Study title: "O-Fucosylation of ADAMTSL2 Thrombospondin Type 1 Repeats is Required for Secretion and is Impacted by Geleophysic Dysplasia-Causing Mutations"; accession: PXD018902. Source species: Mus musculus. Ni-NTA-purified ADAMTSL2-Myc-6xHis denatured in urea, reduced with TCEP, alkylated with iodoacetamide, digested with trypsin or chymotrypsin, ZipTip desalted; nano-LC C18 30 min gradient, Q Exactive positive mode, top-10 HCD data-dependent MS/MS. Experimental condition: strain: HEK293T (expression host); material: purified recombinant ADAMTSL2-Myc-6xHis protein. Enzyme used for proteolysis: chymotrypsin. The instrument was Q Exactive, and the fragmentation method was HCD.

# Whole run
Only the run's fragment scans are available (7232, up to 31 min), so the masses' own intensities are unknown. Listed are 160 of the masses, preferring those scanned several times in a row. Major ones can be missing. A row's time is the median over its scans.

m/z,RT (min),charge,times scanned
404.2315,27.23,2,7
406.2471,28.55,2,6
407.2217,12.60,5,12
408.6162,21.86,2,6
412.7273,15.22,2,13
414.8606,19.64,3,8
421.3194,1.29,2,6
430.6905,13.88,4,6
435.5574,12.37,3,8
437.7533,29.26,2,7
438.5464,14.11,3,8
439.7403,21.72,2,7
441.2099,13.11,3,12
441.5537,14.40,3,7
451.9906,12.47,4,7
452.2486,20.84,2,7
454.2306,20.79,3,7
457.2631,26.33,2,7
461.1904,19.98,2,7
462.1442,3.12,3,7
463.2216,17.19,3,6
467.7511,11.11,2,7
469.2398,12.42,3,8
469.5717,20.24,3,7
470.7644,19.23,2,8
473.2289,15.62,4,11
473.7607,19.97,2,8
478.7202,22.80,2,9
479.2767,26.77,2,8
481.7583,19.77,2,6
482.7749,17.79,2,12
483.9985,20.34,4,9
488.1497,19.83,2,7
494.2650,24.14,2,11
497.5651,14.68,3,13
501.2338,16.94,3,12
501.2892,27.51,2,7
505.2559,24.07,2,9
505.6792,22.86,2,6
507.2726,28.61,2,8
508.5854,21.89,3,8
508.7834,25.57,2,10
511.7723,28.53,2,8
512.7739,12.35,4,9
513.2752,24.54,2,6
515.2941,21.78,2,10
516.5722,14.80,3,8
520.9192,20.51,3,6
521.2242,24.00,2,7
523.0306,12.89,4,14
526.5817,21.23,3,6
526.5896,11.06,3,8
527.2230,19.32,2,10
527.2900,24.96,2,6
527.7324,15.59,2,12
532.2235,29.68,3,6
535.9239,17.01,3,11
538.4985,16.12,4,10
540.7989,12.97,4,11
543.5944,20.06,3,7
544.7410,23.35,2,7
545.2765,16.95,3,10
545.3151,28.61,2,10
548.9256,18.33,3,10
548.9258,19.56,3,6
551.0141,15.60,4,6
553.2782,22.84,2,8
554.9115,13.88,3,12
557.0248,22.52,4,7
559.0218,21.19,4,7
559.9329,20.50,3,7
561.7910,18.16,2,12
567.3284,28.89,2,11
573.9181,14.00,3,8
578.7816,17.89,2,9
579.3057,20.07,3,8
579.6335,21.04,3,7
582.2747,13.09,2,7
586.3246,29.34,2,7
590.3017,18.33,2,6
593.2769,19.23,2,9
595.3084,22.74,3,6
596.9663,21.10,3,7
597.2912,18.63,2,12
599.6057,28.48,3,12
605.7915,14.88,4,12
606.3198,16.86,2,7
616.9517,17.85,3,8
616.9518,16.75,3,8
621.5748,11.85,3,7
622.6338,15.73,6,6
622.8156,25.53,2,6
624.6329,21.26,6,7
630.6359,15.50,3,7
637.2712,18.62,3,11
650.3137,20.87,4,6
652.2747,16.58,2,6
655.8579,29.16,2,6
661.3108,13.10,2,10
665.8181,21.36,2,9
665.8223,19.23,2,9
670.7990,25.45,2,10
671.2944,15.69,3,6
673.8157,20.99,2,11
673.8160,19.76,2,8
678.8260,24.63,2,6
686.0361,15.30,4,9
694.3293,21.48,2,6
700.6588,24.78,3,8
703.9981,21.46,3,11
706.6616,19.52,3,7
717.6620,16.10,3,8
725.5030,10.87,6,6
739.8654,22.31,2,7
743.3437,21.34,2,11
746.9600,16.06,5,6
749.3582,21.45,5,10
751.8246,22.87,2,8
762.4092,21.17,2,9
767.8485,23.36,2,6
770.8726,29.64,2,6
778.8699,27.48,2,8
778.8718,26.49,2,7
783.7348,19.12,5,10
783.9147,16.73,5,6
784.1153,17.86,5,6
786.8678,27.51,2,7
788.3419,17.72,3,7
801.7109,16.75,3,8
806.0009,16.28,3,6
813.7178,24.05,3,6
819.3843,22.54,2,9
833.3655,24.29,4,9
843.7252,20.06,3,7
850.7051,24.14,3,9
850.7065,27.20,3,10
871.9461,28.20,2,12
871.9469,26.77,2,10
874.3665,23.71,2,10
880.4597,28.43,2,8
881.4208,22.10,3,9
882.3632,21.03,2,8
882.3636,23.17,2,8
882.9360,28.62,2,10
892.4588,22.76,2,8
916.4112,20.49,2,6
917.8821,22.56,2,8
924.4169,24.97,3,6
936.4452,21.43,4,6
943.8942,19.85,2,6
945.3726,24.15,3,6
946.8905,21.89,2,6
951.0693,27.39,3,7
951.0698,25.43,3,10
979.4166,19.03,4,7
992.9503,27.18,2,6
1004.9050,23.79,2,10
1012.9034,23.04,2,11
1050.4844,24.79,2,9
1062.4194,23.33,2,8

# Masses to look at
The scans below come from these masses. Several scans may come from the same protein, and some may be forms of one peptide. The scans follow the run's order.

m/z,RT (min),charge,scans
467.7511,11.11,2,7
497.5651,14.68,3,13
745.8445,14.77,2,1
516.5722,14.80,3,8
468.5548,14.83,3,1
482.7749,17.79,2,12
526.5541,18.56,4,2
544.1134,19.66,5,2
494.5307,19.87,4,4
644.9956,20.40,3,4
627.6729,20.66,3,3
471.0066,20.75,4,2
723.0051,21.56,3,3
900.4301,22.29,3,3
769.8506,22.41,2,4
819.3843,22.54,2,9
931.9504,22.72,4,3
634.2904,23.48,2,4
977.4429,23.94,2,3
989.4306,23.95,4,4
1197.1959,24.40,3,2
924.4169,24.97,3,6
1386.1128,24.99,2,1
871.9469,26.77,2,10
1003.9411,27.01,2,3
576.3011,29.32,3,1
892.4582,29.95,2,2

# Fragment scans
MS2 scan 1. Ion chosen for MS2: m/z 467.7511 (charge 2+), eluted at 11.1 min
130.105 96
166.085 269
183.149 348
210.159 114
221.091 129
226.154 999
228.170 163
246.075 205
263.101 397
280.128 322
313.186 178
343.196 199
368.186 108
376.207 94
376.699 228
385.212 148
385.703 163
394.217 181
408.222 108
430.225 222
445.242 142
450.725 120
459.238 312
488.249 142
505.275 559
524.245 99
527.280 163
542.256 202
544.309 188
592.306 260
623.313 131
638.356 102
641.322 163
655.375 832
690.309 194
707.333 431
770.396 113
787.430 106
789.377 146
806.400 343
Leading candidate: KVDSPKNF
Reliability: very strong
From: ADAMTS-like protein 2 (Adamtsl2, Q7TSK7)
Explained peaks: y1 at 166.085 | y2 at 280.128 | y3 at 408.222 | y4 at 505.275 | y5 at 592.306 | y6 at 707.333 | y7 at 806.400 | b2 at 228.170 | b3 at 343.196 | b4 at 430.225 | b5 at 527.280 | b6 at 655.375 | b7++ at 385.212 | y2-NH3 at 263.101 | y4-NH3 at 488.249 | y6-NH3 at 690.309 | y7-NH3 at 789.377 | b2-H2O at 210.159 | b7-H2O++ at 376.207 | b7-NH3++ at 376.699 | p-NH3++ at 459.238 | PK internal at 226.154 | SPK internal at 313.186

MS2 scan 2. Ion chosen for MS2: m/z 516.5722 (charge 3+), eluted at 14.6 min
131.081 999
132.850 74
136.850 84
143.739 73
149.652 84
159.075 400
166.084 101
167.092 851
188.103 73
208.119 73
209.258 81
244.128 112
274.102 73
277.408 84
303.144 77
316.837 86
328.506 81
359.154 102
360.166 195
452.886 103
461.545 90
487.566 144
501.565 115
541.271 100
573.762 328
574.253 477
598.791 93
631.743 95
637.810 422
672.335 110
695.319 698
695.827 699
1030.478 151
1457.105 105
Leading candidate: SADKDDREISAH(cam)F
Reliability: moderate
From: ADAMTS-like protein 2 (Adamtsl2, Q7TSK7), if the peptide is right
Explained peaks: y1 at 166.084 | y2 at 360.166 | y9++ at 573.762 | y10++ at 637.810 | y11++ at 695.319 | b2 at 159.075 | b3 at 274.102 | b9 at 1030.478 | a2 at 131.081 | DK internal at 244.128 | DKD internal at 359.154 | y11++ isotope at 695.827

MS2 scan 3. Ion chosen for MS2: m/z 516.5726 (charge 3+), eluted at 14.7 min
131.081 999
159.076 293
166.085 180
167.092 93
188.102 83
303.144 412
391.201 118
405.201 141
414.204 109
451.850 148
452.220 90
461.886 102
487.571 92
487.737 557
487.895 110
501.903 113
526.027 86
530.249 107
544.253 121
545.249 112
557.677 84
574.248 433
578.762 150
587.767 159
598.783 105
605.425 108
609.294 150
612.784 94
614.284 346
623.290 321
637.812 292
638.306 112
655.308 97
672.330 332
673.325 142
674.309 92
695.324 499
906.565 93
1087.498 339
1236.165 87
Leading candidate: SADK(cam)DDREISAHF
Reliability: weak
Not ruled out: SAD(cam)KDDREISAHF (very weak)
Localization is not certain.
From: ADAMTS-like protein 2 (Adamtsl2, Q7TSK7), if the peptide is right
Explained peaks (best match): y1 at 166.085 | y2 at 303.144 | y8++ at 487.737 | y9++ at 545.249 | y10++ at 637.812 | y11++ at 695.324 | b2 at 159.076 | b5 at 574.248 | b9 at 1087.498 | b9++ at 544.253 | b10++ at 587.767 | b11++ at 623.290 | b10-H2O++ at 578.762 | b11-H2O++ at 614.284 | a2 at 131.081

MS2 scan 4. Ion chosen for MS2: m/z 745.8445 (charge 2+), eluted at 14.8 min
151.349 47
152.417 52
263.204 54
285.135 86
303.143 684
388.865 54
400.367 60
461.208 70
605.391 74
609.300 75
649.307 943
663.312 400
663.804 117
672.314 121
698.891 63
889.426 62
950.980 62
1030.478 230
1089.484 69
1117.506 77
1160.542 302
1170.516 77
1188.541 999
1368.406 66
Leading candidate: SADKDDREISAHF
Reliability: very strong
From: ADAMTS-like protein 2 (Adamtsl2, Q7TSK7)
Explained peaks: y2 at 303.143 | y4 at 461.208 | y9 at 1089.484 | y10++ at 609.300 | b9 at 1030.478 | b10 at 1117.506 | b11 at 1188.541 | b12++ at 663.312 | y2-H2O at 285.135 | b11-H2O at 1170.516 | a11 at 1160.542

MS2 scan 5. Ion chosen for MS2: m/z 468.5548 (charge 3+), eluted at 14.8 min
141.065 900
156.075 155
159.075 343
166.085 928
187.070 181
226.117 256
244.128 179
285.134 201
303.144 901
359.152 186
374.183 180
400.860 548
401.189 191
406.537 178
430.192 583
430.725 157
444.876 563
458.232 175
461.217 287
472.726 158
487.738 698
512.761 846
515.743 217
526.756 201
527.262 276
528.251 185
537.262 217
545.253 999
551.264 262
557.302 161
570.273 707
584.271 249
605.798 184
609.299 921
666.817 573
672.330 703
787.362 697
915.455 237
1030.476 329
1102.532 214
Relative to scan 4, this peptide measures about 87.03 Da lighter. Recurring here: that scan's y2, y4 and y10++. Shifted by that mass: scan 4's b10 to 1030.476 (b9 here).
Leading candidate: ADKDDREISAHF
Reliability: very strong
From: ADAMTS-like protein 2 (Adamtsl2, Q7TSK7)
Explained peaks: y1 at 166.085 | y2 at 303.144 | y3 at 374.183 | y4 at 461.217 | y8++ at 487.738 | y9++ at 545.253 | y10++ at 609.299 | y10+++ at 406.537 | y11++ at 666.817 | y11+++ at 444.876 | b2 at 187.070 | b4 at 430.192 | b9 at 1030.476 | b9++ at 515.743 | b10++ at 551.264 | y2-H2O at 285.134 | a2 at 159.075 | DK internal at 244.128

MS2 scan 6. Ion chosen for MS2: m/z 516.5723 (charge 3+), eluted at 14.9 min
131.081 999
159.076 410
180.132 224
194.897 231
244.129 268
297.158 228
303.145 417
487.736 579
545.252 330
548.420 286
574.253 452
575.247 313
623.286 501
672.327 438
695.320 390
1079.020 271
Leading candidate: SADK(cam)DDREISAHF
Reliability: very weak
Not ruled out: SAD(cam)KDDREISAHF (very weak)
Localization is not certain.
From: ADAMTS-like protein 2 (Adamtsl2, Q7TSK7), if the peptide is right
Explained peaks (best match): y2 at 303.145 | y8++ at 487.736 | y9++ at 545.252 | y11++ at 695.320 | b2 at 159.076 | b5 at 574.253 | b11++ at 623.286 | a2 at 131.081

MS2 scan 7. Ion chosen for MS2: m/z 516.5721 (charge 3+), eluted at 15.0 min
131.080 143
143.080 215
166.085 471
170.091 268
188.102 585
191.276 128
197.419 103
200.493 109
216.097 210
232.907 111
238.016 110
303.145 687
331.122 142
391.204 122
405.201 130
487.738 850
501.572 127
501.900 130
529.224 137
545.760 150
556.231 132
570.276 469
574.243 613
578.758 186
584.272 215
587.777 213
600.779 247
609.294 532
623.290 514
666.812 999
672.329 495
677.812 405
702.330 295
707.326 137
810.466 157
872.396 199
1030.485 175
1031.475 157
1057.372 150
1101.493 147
Against scan 5, this peptide measures about 144.05 Da heavier. Shared peaks include that scan's y1, y2, y8++, y10++ and y11++. Shifted by that mass, divided by the ion's charge: that scan's b2 to 331.122 (b3 here), b4 to 574.243 (b5 here), b9++ to 587.777 (b10++ here), b10++ to 623.290 (b11++ here).
Leading candidate: (cam)-SADKDDREISAHF
Reliability: strong
From: ADAMTS-like protein 2 (Adamtsl2, Q7TSK7)
Explained peaks: y1 at 166.085 | y2 at 303.145 | y8++ at 487.738 | y10++ at 609.294 | y11++ at 666.812 | y12++ at 702.330 | b2 at 216.097 | b3 at 331.122 | b5 at 574.243 | b10++ at 587.777 | b11++ at 623.290 | y10-NH3++ at 600.779 | b5-H2O at 556.231 | b10-H2O++ at 578.758 | a2 at 188.102

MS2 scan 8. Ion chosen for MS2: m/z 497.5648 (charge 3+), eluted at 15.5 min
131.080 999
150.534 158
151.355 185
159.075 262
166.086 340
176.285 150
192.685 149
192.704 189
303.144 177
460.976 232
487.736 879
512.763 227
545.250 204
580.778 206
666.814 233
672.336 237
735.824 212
Against scan 7, the neutral mass is about 57.02 Da lighter. Recurring here: that scan's y1, y2, y8++ and y11++. Moved by the same mass: scan 7's b2 to 159.075.
Leading candidate: SADKDDREISAHF
Reliability: strong
From: ADAMTS-like protein 2 (Adamtsl2, Q7TSK7)
Explained peaks: y1 at 166.086 | y2 at 303.144 | y8++ at 487.736 | y9++ at 545.250 | y11++ at 666.814 | b2 at 159.075 | a2 at 131.080

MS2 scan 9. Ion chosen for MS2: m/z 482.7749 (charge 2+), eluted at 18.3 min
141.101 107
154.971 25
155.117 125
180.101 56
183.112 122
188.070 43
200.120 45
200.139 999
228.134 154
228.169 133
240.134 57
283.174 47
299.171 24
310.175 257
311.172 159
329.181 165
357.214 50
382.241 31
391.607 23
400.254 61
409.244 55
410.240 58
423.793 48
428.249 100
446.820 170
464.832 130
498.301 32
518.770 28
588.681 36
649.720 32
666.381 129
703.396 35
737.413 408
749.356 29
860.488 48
Leading candidate: NIAGTVVKY
Reliability: very strong
From: ADAMTS-like protein 2 (Adamtsl2, Q7TSK7)
Explained peaks: y2 at 310.175 | y3 at 409.244 | y6 at 666.381 | y7 at 737.413 | b2 at 228.134 | b3 at 299.171 | a2 at 200.139 | VK internal at 228.169 | AGTV internal at 329.181 | GTVV internal at 357.214

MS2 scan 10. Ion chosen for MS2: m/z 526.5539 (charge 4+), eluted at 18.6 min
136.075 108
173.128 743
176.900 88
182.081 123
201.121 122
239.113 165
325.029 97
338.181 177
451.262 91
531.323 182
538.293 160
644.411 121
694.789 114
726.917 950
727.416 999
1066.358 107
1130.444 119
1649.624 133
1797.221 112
Leading candidate: SLVTHIPAGARDIQIVERK
Reliability: strong
From: ADAMTS-like protein 2 (Adamtsl2, Q7TSK7)
Explained peaks: y4 at 531.323 | y5 at 644.411 | y13++ at 726.917 | b2 at 201.121 | b5 at 538.293 | a2 at 173.128 | TH internal at 239.113 | VTH internal at 338.181 | LVTH internal at 451.262 | y13++ isotope at 727.416

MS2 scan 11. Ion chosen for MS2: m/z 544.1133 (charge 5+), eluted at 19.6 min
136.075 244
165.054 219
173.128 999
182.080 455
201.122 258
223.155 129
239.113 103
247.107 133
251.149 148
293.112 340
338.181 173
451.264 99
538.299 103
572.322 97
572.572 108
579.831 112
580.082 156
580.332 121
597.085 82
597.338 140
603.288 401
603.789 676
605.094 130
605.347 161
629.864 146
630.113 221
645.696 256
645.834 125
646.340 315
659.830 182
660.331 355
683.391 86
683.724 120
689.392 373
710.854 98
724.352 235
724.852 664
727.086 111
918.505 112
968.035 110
Leading candidate: SLVTHIPAGARDIQIVERKKSADVL
Reliability: weak
From: ADAMTS-like protein 2 (Adamtsl2, Q7TSK7), if the peptide is right
Explained peaks: y19+++ at 689.392 | y20+++ at 727.086 | b2 at 201.122 | b5 at 538.299 | a2 at 173.128 | VTH internal at 338.181 | LVTH internal at 451.264

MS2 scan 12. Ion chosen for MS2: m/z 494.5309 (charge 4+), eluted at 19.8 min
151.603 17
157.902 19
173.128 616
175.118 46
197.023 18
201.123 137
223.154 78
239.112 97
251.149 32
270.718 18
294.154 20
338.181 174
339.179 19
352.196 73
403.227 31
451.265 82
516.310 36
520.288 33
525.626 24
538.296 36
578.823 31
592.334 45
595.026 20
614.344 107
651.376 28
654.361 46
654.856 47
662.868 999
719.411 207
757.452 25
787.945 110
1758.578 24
Relative to scan 10, this peptide measures about 128.09 Da lighter. Shared peaks include that scan's b2 and b5. Moved by the same mass, divided by the ion's charge: scan 10's y4 to 403.227 (y3 here), y5 to 516.310 (y4 here), y13++ to 662.868 (y12++ here).
Leading candidate: SLVTHIPAGARDIQIVER
Reliability: very strong
From: ADAMTS-like protein 2 (Adamtsl2, Q7TSK7)
Explained peaks: y1 at 175.118 | y3 at 403.227 | y4 at 516.310 | y6 at 757.452 | y10++ at 578.823 | y11++ at 614.344 | y12++ at 662.868 | y13++ at 719.411 | y14++ at 787.945 | y14+++ at 525.626 | y16+++ at 592.334 | b2 at 201.123 | b5 at 538.296 | b6 at 651.376 | y12-NH3++ at 654.361 | b5-H2O at 520.288 | a2 at 173.128 | HI-CO internal at 223.154 | TH internal at 239.112 | HI internal at 251.149 | VTH internal at 338.181 | THI internal at 352.196 | LVTH internal at 451.265

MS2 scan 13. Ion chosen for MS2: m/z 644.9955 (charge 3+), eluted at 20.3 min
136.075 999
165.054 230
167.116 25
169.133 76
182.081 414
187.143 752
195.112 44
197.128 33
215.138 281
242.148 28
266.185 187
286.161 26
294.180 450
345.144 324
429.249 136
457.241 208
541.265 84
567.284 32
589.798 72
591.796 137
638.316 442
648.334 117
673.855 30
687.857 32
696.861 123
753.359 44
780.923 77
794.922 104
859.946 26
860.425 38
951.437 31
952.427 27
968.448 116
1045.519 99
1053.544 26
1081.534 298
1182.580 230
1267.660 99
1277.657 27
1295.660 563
Leading candidate: TLLQSPHMHHLPPVYY
Reliability: strong
From: ADAMTS-like protein 2 (Adamtsl2, Q7TSK7)
Explained peaks: y1 at 182.081 | y2 at 345.144 | y4 at 541.265 | y5 at 638.316 | b2 at 215.138 | b9 at 1045.519 | b10 at 1182.580 | b10++ at 591.796 | b11 at 1295.660 | b11++ at 648.334 | b12++ at 696.861 | b14++ at 794.922 | b2-H2O at 197.128 | b11-H2O at 1277.657 | b12-H2O++ at 687.857 | a2 at 187.143 | a11 at 1267.660 | PP-CO internal at 167.116 | PP internal at 195.112 | LQ internal at 242.148 | PPV internal at 294.180 | PPVY internal at 457.241 | PHMHHL internal at 753.359 | imm(Y) at 136.075

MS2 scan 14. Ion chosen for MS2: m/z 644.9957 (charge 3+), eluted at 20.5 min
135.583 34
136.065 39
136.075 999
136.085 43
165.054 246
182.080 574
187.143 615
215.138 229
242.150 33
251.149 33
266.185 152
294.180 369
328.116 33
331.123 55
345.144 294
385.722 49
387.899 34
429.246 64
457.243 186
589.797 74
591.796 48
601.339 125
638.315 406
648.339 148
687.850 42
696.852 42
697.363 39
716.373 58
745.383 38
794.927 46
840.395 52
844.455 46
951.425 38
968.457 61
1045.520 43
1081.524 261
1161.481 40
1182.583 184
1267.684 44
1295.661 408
Same precursor as scan 13 and at about the same time. Recurring here: that scan's b10++, b11, b11++, b12++, b14++, y1, y2 and y5.
Leading candidate: TLLQSPHMHHLPPVYY
Reliability: very strong
From: ADAMTS-like protein 2 (Adamtsl2, Q7TSK7)
Explained peaks: y1 at 182.080 | y2 at 345.144 | y5 at 638.315 | b2 at 215.138 | b9 at 1045.520 | b10 at 1182.583 | b10++ at 591.796 | b11 at 1295.661 | b11++ at 648.339 | b12++ at 696.852 | b13++ at 745.383 | b14++ at 794.927 | b12-H2O++ at 687.850 | a2 at 187.143 | LQ internal at 242.150 | HL internal at 251.149 | PPV internal at 294.180 | PPVY internal at 457.243 | imm(Y) at 136.075

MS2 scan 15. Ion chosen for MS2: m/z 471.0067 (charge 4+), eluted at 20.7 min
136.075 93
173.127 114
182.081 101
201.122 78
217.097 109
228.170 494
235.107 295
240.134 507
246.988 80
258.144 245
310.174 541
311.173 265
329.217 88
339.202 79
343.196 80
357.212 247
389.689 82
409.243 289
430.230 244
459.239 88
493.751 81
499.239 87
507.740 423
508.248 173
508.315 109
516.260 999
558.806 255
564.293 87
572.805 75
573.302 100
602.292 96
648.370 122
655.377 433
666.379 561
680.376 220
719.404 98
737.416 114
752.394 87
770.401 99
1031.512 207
Against scan 9, this peptide measures about 916.46 Da heavier. The peaks in common include that scan's y2, y3, y6 and y7.
Leading candidate: KVDSPKN(deam)FNIAGTVVKY
Reliability: strong
Not ruled out: KVDSPKNFN(deam)IAGTVVKY (very weak)
Localization is not certain.
From: ADAMTS-like protein 2 (Adamtsl2, Q7TSK7)
Explained peaks (best match): y1 at 182.081 | y2 at 310.174 | y3 at 409.243 | y4 at 508.315 | y6 at 666.379 | y7 at 737.416 | b2 at 228.170 | b3 at 343.196 | b4 at 430.230 | b6 at 655.377 | b7 at 770.401 | b8++ at 459.239 | b9 at 1031.512 | b9++ at 516.260 | b10++ at 572.805 | y6-H2O at 648.370 | y7-H2O at 719.404 | b7-H2O at 752.394 | b10-NH3++ at 564.293 | TV-CO internal at 173.127 | TV internal at 201.122 | GTV-H2O internal at 240.134 | GTV internal at 258.144 | GTVV internal at 357.212 | PKN(deam)FN internal at 602.292 | imm(Y) at 136.075 | b10++ isotope at 573.302

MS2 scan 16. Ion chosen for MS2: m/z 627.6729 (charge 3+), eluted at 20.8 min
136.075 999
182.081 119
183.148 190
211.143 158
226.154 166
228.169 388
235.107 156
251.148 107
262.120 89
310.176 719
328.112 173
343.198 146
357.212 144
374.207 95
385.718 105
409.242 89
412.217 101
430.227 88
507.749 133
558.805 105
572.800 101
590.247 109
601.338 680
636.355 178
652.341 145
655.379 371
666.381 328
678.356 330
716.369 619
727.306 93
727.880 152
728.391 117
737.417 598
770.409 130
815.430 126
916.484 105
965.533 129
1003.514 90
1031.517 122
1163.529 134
The same neutral mass as scan 15, at another charge and at about the same time. A modification may sit on another residue here, which would move the fragments between the two sites. Recurring here: that scan's b6, b9, b10++, y1, y2, y3, y6 and y7.
Leading candidate: KVDSPKNFN(deam)IAGTVVKY
Reliability: strong
Not ruled out: KVDSPKN(deam)FNIAGTVVKY (very weak)
Localization is not certain.
From: ADAMTS-like protein 2 (Adamtsl2, Q7TSK7)
Explained peaks (best match): y1 at 182.081 | y2 at 310.176 | y3 at 409.242 | y6 at 666.381 | y7 at 737.417 | y9 at 965.533 | b2 at 228.169 | b3 at 343.198 | b4 at 430.227 | b6 at 655.379 | b8 at 916.484 | b9 at 1031.517 | b10++ at 572.800 | b2-NH3 at 211.143 | b4-H2O at 412.217 | b9-NH3++ at 507.749 | b13-H2O++ at 678.356 | b14-H2O++ at 727.880 | b14-NH3++ at 728.391 | a9 at 1003.514 | PK internal at 226.154 | NF internal at 262.120 | GTVV internal at 357.212 | imm(Y) at 136.075

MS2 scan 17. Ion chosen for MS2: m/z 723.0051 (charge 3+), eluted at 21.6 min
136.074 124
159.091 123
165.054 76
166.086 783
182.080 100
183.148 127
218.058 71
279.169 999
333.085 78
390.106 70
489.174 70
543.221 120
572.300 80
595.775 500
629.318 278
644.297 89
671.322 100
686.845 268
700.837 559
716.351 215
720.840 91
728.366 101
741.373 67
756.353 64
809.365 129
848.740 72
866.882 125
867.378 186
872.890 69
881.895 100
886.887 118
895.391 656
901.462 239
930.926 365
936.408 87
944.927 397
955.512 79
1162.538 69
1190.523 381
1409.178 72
Leading candidate: (cam)-RGVC(cam)VSGKC(cam)EPIGC(cam)DGVLF
Reliability: very weak
Not ruled out: RGVC(cam)VSGK(cam)C(cam)EPIGC(cam)DGVLF (very weak)
Localization is not certain.
From: ADAMTS-like protein 2 (Adamtsl2, Q7TSK7), if the peptide is right
Explained peaks (best match): y1 at 166.086 | y2 at 279.169 | b5 at 629.318 | b6 at 716.351 | b8 at 901.462 | b10 at 1190.523 | b10++ at 595.775 | b11++ at 644.297 | b12++ at 700.837 | b14++ at 809.365 | b15++ at 866.882 | b16++ at 895.391 | b17++ at 944.927 | b7-NH3 at 756.353 | b13-NH3++ at 720.840 | b16-NH3++ at 886.887 | b17-NH3++ at 936.408 | a10 at 1162.538 | GC(cam) internal at 218.058 | GC(cam)D internal at 333.085 | GC(cam)DG internal at 390.106 | PIGC(cam)D internal at 543.221 | b15++ isotope at 867.378

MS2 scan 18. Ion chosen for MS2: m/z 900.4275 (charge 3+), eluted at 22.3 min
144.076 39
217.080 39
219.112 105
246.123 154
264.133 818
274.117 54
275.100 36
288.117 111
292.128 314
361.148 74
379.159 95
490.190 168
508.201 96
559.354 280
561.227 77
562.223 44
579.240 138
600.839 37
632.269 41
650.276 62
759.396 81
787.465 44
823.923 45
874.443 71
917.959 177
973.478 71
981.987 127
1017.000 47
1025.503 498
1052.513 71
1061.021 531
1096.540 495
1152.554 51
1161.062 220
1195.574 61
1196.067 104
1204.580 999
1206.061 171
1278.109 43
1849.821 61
Leading candidate: (cam)-SFSEAASQSTESTERQELDSARLL
Reliability: strong
From: ADAMTS-like protein 2 (Adamtsl2, Q7TSK7)
Explained peaks: y5 at 559.354 | y7 at 787.465 | y10++ at 600.839 | y13++ at 759.396 | y14++ at 823.923 | y15++ at 874.443 | y16++ at 917.959 | y17++ at 981.987 | y18++ at 1025.503 | y19++ at 1061.021 | y20++ at 1096.540 | y21++ at 1161.062 | y22++ at 1204.580 | y23++ at 1278.109 | b2 at 292.128 | b3 at 379.159 | b4 at 508.201 | b5 at 579.240 | b6 at 650.276 | y17-NH3++ at 973.478 | y19-NH3++ at 1052.513 | y21-NH3++ at 1152.554 | y22-H2O++ at 1195.574 | y22-NH3++ at 1196.067 | b2-H2O at 274.117 | b3-H2O at 361.148 | b4-H2O at 490.190 | b5-H2O at 561.227 | b6-H2O at 632.269 | a2 at 264.133 | SE internal at 217.080 | SEA internal at 288.117

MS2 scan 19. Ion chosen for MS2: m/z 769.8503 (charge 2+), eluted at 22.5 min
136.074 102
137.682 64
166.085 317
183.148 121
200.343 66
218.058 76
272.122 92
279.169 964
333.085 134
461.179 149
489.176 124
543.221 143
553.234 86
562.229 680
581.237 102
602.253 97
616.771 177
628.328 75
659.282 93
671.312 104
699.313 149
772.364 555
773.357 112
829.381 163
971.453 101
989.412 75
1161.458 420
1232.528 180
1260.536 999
Leading candidate: SGKC(cam)EPIGC(cam)DGVLF
Reliability: very strong
From: ADAMTS-like protein 2 (Adamtsl2, Q7TSK7)
Explained peaks: y1 at 166.085 | y2 at 279.169 | b5 at 562.229 | b6 at 659.282 | b7 at 772.364 | b8 at 829.381 | b9 at 989.412 | b11 at 1161.458 | b11++ at 581.237 | b12 at 1260.536 | a12 at 1232.528 | GC(cam) internal at 218.058 | DGV internal at 272.122 | GC(cam)D internal at 333.085 | PIGC(cam)D internal at 543.221

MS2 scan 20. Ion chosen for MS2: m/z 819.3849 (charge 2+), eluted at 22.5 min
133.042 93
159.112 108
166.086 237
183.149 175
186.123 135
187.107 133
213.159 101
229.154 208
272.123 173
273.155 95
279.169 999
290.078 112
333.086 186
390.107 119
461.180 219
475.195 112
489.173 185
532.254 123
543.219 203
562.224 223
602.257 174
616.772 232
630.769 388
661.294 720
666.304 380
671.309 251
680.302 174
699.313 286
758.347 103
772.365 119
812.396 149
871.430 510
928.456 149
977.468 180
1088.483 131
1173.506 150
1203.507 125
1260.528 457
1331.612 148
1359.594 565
Against scan 19, the neutral mass is about 99.07 Da heavier. The peaks in common include that scan's y1 and y2. Moved by the same mass: that scan's b5 to 661.294 (b6 here), b6 to 758.347 (b7 here), b7 to 871.430 (b8 here), b8 to 928.456 (b9 here), b9 to 1088.483 (b10 here).
Leading candidate: VSGKC(cam)EPIGC(cam)DGVLF
Reliability: very strong
From: ADAMTS-like protein 2 (Adamtsl2, Q7TSK7)
Explained peaks: y1 at 166.086 | y2 at 279.169 | y9 at 977.468 | b2 at 187.107 | b5 at 532.254 | b6 at 661.294 | b7 at 758.347 | b8 at 871.430 | b9 at 928.456 | b10 at 1088.483 | b11 at 1203.507 | b11++ at 602.257 | b12 at 1260.528 | b12++ at 630.769 | b13 at 1359.594 | b13++ at 680.302 | a2 at 159.112 | GK internal at 186.123 | VL internal at 213.159 | DGV internal at 272.123 | SGK internal at 273.155 | C(cam)E internal at 290.078 | GC(cam)D internal at 333.086 | GC(cam)DG internal at 390.107 | GKC(cam)E internal at 475.195 | PIGC(cam)D internal at 543.219 | imm(C(cam)) at 133.042

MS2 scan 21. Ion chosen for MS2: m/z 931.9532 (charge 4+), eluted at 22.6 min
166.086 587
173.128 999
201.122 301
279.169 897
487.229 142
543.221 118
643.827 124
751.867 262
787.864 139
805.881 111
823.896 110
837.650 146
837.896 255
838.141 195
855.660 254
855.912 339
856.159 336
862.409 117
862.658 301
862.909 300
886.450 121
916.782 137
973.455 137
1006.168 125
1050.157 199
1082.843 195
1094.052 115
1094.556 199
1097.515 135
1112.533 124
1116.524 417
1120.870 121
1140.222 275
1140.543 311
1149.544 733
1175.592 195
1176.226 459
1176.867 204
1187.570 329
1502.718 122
Leading candidate: TVPARDGTSC(cam)KLTDLRGVC(cam)VSGKC(cam)EPIGC(cam)DGVLF
Reliability: strong
From: ADAMTS-like protein 2 (Adamtsl2, Q7TSK7)
Explained peaks: y1 at 166.086 | y2 at 279.169 | b2 at 201.122 | b12++ at 643.827 | b14 at 1502.718 | b14++ at 751.867 | b16++ at 886.450 | b20++ at 1094.052 | b25+++ at 916.782 | b30+++ at 1097.515 | b31+++ at 1116.524 | b32+++ at 1149.544 | y8-H2O at 862.409 | a2 at 173.128 | PIGC(cam)D internal at 543.221 | b20++ isotope at 1094.556

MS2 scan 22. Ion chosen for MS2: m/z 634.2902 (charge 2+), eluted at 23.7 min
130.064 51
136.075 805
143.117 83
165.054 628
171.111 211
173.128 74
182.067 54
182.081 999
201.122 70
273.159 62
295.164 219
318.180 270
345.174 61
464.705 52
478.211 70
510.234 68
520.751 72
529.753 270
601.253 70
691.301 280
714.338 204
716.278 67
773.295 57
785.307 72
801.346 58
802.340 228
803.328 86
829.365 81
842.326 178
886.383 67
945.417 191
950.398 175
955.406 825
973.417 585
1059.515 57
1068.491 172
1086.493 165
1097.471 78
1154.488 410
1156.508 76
Leading candidate: LGFMQHN(deam)GSLY
Reliability: very strong
From: ADAMTS-like protein 2 (Adamtsl2, Q7TSK7)
Explained peaks: y1 at 182.081 | y2 at 295.164 | y6 at 691.301 | y8 at 950.398 | y9 at 1097.471 | y10 at 1154.488 | b2 at 171.111 | b3 at 318.180 | b6 at 714.338 | b7 at 829.365 | b8 at 886.383 | b9 at 973.417 | b10 at 1086.493 | y7-H2O at 801.346 | y7-NH3 at 802.340 | b9-H2O at 955.406 | b9-H2O++ at 478.211 | b10-H2O at 1068.491 | a2 at 143.117 | a9 at 945.417 | SL-CO internal at 173.128 | SL internal at 201.122 | imm(Y) at 136.075

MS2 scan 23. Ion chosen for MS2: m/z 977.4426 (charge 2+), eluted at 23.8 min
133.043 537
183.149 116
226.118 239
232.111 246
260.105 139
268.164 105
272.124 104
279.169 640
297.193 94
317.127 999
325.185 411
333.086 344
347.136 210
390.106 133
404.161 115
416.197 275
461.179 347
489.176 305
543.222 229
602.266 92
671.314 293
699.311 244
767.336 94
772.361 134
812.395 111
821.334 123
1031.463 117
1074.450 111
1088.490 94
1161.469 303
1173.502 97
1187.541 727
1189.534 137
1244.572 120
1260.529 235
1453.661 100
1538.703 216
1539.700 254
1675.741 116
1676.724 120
Against scan 20, this peptide measures about 316.12 Da heavier. Recurring here: that scan's y2. Shifted by that mass: that scan's b7 to 1074.450 (b10 here), b8 to 1187.541 (b11 here), b9 to 1244.572 (b12 here), b13 to 1675.741 (b16 here).
Leading candidate: GVC(cam)VSGKC(cam)EPIGC(cam)DGVLF
Reliability: strong
From: ADAMTS-like protein 2 (Adamtsl2, Q7TSK7)
Explained peaks: y2 at 279.169 | y7 at 767.336 | y14 at 1538.703 | b3 at 317.127 | b4 at 416.197 | b10 at 1074.450 | b11 at 1187.541 | b12 at 1244.572 | b16 at 1675.741 | y10-H2O at 1088.490 | b7-NH3 at 671.314 | PIG internal at 268.164 | DGV internal at 272.124 | GC(cam)D internal at 333.086 | C(cam)VS internal at 347.136 | GC(cam)DG internal at 390.106 | C(cam)VSG internal at 404.161 | PIGC(cam)D internal at 543.222 | imm(C(cam)) at 133.043 | y14 isotope at 1539.700

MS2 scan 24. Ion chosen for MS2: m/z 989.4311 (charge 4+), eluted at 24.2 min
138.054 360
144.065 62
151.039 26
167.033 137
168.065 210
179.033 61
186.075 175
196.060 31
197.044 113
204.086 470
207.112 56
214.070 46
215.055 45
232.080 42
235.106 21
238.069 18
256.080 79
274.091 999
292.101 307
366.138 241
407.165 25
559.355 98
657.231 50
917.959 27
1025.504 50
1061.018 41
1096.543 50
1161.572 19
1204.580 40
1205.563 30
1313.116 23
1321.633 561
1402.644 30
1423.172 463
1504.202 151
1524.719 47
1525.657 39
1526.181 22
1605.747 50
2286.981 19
Leading candidate: no reliable match

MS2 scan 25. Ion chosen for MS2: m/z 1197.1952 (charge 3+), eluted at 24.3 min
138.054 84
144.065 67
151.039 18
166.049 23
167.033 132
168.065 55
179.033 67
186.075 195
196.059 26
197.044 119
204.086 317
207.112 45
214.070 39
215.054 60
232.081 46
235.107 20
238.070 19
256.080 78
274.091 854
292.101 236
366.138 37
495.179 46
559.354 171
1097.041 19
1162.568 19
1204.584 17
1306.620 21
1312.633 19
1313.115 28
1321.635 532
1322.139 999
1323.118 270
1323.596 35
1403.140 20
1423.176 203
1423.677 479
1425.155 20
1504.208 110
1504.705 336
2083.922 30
Leading candidate: not identified

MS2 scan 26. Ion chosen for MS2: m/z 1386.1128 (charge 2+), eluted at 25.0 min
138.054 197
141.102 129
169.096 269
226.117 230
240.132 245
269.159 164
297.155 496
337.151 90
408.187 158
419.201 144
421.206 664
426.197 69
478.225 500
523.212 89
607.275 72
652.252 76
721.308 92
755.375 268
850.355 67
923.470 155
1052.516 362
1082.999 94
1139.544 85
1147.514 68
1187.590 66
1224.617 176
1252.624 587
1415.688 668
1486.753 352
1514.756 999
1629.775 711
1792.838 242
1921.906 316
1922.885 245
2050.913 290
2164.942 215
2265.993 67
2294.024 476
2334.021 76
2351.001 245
Leading candidate: AQGAPRSSPAESLYVDYEENEGPAAY
Reliability: strong
From: ADAMTS-like protein 2 (Adamtsl2, Q7TSK7)
Explained peaks: y4 at 421.206 | y5 at 478.225 | y6 at 607.275 | y7 at 721.308 | y8 at 850.355 | b8 at 755.375 | b10 at 923.470 | b11 at 1052.516 | b12 at 1139.544 | b13 at 1252.624 | b14 at 1415.688 | b15 at 1514.756 | b16 at 1629.775 | b17 at 1792.838 | b18 at 1921.906 | b19 at 2050.913 | b20 at 2164.942 | b20++ at 1082.999 | b21 at 2294.024 | b21++ at 1147.514 | b22 at 2351.001 | b5-NH3 at 408.187 | b22-NH3 at 2334.021 | a15 at 1486.753 | AP-CO internal at 141.102 | AP internal at 169.096 | GAP internal at 226.117 | PAA internal at 240.132 | GPAA internal at 297.155

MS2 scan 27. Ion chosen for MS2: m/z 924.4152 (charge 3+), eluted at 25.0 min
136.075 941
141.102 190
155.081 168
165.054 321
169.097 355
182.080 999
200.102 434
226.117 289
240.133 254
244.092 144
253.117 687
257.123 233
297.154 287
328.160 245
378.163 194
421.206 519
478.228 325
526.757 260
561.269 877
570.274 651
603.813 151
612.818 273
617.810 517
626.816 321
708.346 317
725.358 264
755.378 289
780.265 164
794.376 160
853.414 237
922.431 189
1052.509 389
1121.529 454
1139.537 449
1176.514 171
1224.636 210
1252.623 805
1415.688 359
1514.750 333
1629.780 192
The same neutral mass as scan 26, in a different charge state and at about the same time. Shared peaks include scan 26's b11, b12, b13, b14, b15, b16, y4 and y5.
Leading candidate: AQGAPRSSPAESLYVDYEENEGPAAY
Reliability: very strong
From: ADAMTS-like protein 2 (Adamtsl2, Q7TSK7)
Explained peaks: y1 at 182.080 | y2 at 253.117 | y4 at 421.206 | y5 at 478.228 | b2 at 200.102 | b3 at 257.123 | b4 at 328.160 | b8 at 755.378 | b11 at 1052.509 | b11++ at 526.757 | b12 at 1139.537 | b12++ at 570.274 | b13 at 1252.623 | b13++ at 626.816 | b14 at 1415.688 | b14++ at 708.346 | b15 at 1514.750 | b16 at 1629.780 | b12-H2O at 1121.529 | b12-H2O++ at 561.269 | b13-H2O++ at 617.810 | a13 at 1224.636 | AP-CO internal at 141.102 | GP internal at 155.081 | AP internal at 169.097 | GAP internal at 226.117 | PAA internal at 240.133 | EN internal at 244.092 | GPAA internal at 297.154 | YVD internal at 378.163 | imm(Y) at 136.075

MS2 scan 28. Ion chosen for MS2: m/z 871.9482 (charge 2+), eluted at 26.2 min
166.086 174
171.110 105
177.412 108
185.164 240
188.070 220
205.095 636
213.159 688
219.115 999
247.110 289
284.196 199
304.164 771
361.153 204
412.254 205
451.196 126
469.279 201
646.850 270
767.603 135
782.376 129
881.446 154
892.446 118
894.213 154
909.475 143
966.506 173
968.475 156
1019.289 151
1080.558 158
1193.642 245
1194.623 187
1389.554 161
Leading candidate: IVAQGPTNQGLNVM(ox)VW
Reliability: very strong
From: ADAMTS-like protein 2 (Adamtsl2, Q7TSK7)
Explained peaks: y1 at 205.095 | y2 at 304.164 | y3 at 451.196 | b2 at 213.159 | b3 at 284.196 | b4 at 412.254 | b5 at 469.279 | b9 at 909.475 | b10 at 966.506 | b12 at 1193.642 | b9-NH3 at 892.446 | a2 at 185.164 | VM(ox)-CO internal at 219.115 | VM(ox) internal at 247.110 | NVM(ox) internal at 361.153

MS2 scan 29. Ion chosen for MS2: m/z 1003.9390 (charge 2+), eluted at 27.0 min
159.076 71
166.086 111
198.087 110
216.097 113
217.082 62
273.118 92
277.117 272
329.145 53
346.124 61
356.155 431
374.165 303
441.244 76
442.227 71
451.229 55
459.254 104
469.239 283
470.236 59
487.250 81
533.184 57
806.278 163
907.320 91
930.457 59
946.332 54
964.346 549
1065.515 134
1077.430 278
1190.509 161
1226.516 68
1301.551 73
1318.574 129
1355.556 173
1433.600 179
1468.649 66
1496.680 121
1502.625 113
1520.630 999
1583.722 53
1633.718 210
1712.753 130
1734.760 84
Leading candidate: SANTISDQLLGTGSESEEF plus a sodium ion in place of a proton (+21.982 Da), site not determined
Reliability: strong
From: ADAMTS-like protein 2 (Adamtsl2, Q7TSK7)
Explained peaks: y1 at 166.086 | y7 at 806.278 | y8 at 907.320 | y9 at 964.346 | y10 at 1077.430 | y11 at 1190.509 | y12 at 1318.574 | y13 at 1433.600 | y14 at 1520.630 | y15 at 1633.718 | y16 at 1734.760 | b2 at 159.076 | b3 at 273.118 | b4 at 374.165 | b5 at 487.250 | b9 at 930.457 | b15 at 1496.680 | b16 at 1583.722 | b17 at 1712.753 | y2-H2O at 277.117 | y9-H2O at 946.332 | y12-NH3 at 1301.551 | y14-H2O at 1502.625 | b4-H2O at 356.155 | b5-H2O at 469.239 | a5 at 459.254 | NT-H2O internal at 198.087 | NT internal at 216.097 | SE internal at 217.082 | SEE internal at 346.124

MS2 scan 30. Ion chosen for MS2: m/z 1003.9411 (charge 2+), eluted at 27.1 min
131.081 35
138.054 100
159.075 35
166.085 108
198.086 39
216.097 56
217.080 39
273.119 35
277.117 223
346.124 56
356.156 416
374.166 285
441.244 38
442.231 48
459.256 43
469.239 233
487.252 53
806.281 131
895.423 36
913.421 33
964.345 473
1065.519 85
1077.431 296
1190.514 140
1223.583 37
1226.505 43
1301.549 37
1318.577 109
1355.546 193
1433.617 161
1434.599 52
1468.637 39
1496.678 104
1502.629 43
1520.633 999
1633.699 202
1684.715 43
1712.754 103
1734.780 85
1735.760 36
The same precursor as scan 29 and at about the same time. A modification may sit on another residue here, which would move the fragments between the two sites. The peaks in common include that scan's y9, y10, y11, y12, y13, y14, y15 and y16.
Leading candidate: SANTISDQLLGTGSESEEF and a sodium ion in place of a proton (+21.982 Da), position not fixed by the fragments
Reliability: strong
From: ADAMTS-like protein 2 (Adamtsl2, Q7TSK7)
Explained peaks: y1 at 166.085 | y7 at 806.281 | y9 at 964.345 | y10 at 1077.431 | y11 at 1190.514 | y12 at 1318.577 | y13 at 1433.617 | y14 at 1520.633 | y15 at 1633.699 | y16 at 1734.780 | b2 at 159.075 | b3 at 273.119 | b4 at 374.166 | b5 at 487.252 | b17 at 1712.754 | y2-H2O at 277.117 | y12-NH3 at 1301.549 | y14-H2O at 1502.629 | b4-H2O at 356.156 | b5-H2O at 469.239 | b9-NH3 at 913.421 | a2 at 131.081 | a5 at 459.256 | NT-H2O internal at 198.086 | NT internal at 216.097 | SE internal at 217.080

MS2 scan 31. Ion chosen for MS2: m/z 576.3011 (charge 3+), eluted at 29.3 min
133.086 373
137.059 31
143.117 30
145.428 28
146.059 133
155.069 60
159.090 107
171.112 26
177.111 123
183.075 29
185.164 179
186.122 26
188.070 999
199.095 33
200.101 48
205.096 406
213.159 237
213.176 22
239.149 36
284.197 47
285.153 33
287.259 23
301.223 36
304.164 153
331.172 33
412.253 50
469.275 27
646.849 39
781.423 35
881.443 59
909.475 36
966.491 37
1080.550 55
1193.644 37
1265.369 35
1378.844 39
Compared with scan 28, this peptide measures about 16.00 Da lighter. Recurring here: scan 28's b2, b3, b4, b5, b9, b10, y1 and y2.
Leading candidate: IVAQGPTNQGLNVMVW
Reliability: very strong
From: ADAMTS-like protein 2 (Adamtsl2, Q7TSK7)
Explained peaks: y1 at 205.096 | y2 at 304.164 | b2 at 213.159 | b3 at 284.197 | b4 at 412.253 | b5 at 469.275 | b8 at 781.423 | b9 at 909.475 | b10 at 966.491 | a2 at 185.164 | GLN internal at 285.153 | imm(W) at 159.090

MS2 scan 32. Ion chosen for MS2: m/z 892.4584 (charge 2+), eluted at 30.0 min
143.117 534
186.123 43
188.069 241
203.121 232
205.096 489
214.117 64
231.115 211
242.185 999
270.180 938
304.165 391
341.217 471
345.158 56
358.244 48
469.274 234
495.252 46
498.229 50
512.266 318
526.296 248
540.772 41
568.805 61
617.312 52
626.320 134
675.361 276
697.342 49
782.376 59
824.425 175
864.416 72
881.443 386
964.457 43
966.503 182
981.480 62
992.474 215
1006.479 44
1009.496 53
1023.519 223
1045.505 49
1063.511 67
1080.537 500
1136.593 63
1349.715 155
Relative to scan 31, the neutral mass is about 57.02 Da heavier. Shared peaks include scan 31's y1 and y2. Moved by the same mass: that scan's b2 to 270.180, b3 to 341.217, b4 to 469.274, b5 to 526.296, b9 to 966.503.
Leading candidate: (cam)-IVAQGPTNQGLNVMVW
Reliability: weak
From: ADAMTS-like protein 2 (Adamtsl2, Q7TSK7), if the peptide is right
Explained peaks: y1 at 205.096 | y2 at 304.165 | b2 at 270.180 | b3 at 341.217 | b4 at 469.274 | b5 at 526.296 | b9 at 966.503 | b10 at 1023.519 | b11 at 1136.593 | b13 at 1349.715 | a1 at 143.117 | a2 at 242.185 | NV-CO internal at 186.123 | VM-CO internal at 203.121 | NV internal at 214.117 | VM internal at 231.115 | NVM internal at 345.158 | PTNQG internal at 498.229

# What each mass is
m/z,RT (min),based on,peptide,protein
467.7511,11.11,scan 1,KVDSPKNF,Adamtsl2
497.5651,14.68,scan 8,SADKDDREISAHF,Adamtsl2
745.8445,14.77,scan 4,SADKDDREISAHF,Adamtsl2
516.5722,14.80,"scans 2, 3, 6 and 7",(cam)-SADKDDREISAHF,Adamtsl2
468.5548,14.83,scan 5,ADKDDREISAHF,Adamtsl2
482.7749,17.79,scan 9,NIAGTVVKY,Adamtsl2
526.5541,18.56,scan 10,SLVTHIPAGARDIQIVERK,Adamtsl2
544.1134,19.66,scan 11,SLVTHIPAGARDIQIVERKKSADVL (uncertain),"Adamtsl2, if the peptide is right"
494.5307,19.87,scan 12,SLVTHIPAGARDIQIVER,Adamtsl2
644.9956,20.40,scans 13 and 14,TLLQSPHMHHLPPVYY,Adamtsl2
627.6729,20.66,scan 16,KVDSPKNFN(deam)IAGTVVKY (site uncertain),Adamtsl2
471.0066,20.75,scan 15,KVDSPKN(deam)FNIAGTVVKY (site uncertain),Adamtsl2
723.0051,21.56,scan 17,(cam)-RGVC(cam)VSGKC(cam)EPIGC(cam)DGVLF (only a guess),"Adamtsl2, if the peptide is right"
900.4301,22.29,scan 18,(cam)-SFSEAASQSTESTERQELDSARLL,Adamtsl2
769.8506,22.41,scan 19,SGKC(cam)EPIGC(cam)DGVLF,Adamtsl2
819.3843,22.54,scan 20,VSGKC(cam)EPIGC(cam)DGVLF,Adamtsl2
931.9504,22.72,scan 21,TVPARDGTSC(cam)KLTDLRGVC(cam)VSGKC(cam)EPIGC(cam)DGVLF,Adamtsl2
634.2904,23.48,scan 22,LGFMQHN(deam)GSLY,Adamtsl2
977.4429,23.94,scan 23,GVC(cam)VSGKC(cam)EPIGC(cam)DGVLF,Adamtsl2
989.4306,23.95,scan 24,unknown,-
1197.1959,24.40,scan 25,unknown,-
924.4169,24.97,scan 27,AQGAPRSSPAESLYVDYEENEGPAAY,Adamtsl2
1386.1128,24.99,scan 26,AQGAPRSSPAESLYVDYEENEGPAAY,Adamtsl2
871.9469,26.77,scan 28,IVAQGPTNQGLNVM(ox)VW,Adamtsl2
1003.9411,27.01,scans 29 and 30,"SANTISDQLLGTGSESEEF plus a sodium ion in place of a proton (+21.982 Da), site not determined",Adamtsl2
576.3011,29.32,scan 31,IVAQGPTNQGLNVMVW,Adamtsl2
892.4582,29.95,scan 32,(cam)-IVAQGPTNQGLNVMVW (uncertain),"Adamtsl2, if the peptide is right"

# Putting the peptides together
- Scans 1, 4, 5, 7, 8, 9, 10, 12, 13, 14, 15, 16, 18, 19, 20, 21, 22, 23, 26, 27, 28, 29, 30 and 31: 17 peptides of ADAMTS-like protein 2 (Adamtsl2, Q7TSK7). These scans cover residues 162-195, 230-248, 270-286, 300-315, 329-378, 442-454, 461-479 and 490-515 of its 957 residues. Scans 2, 3, 6, 11, 17 and 32 may belong here too.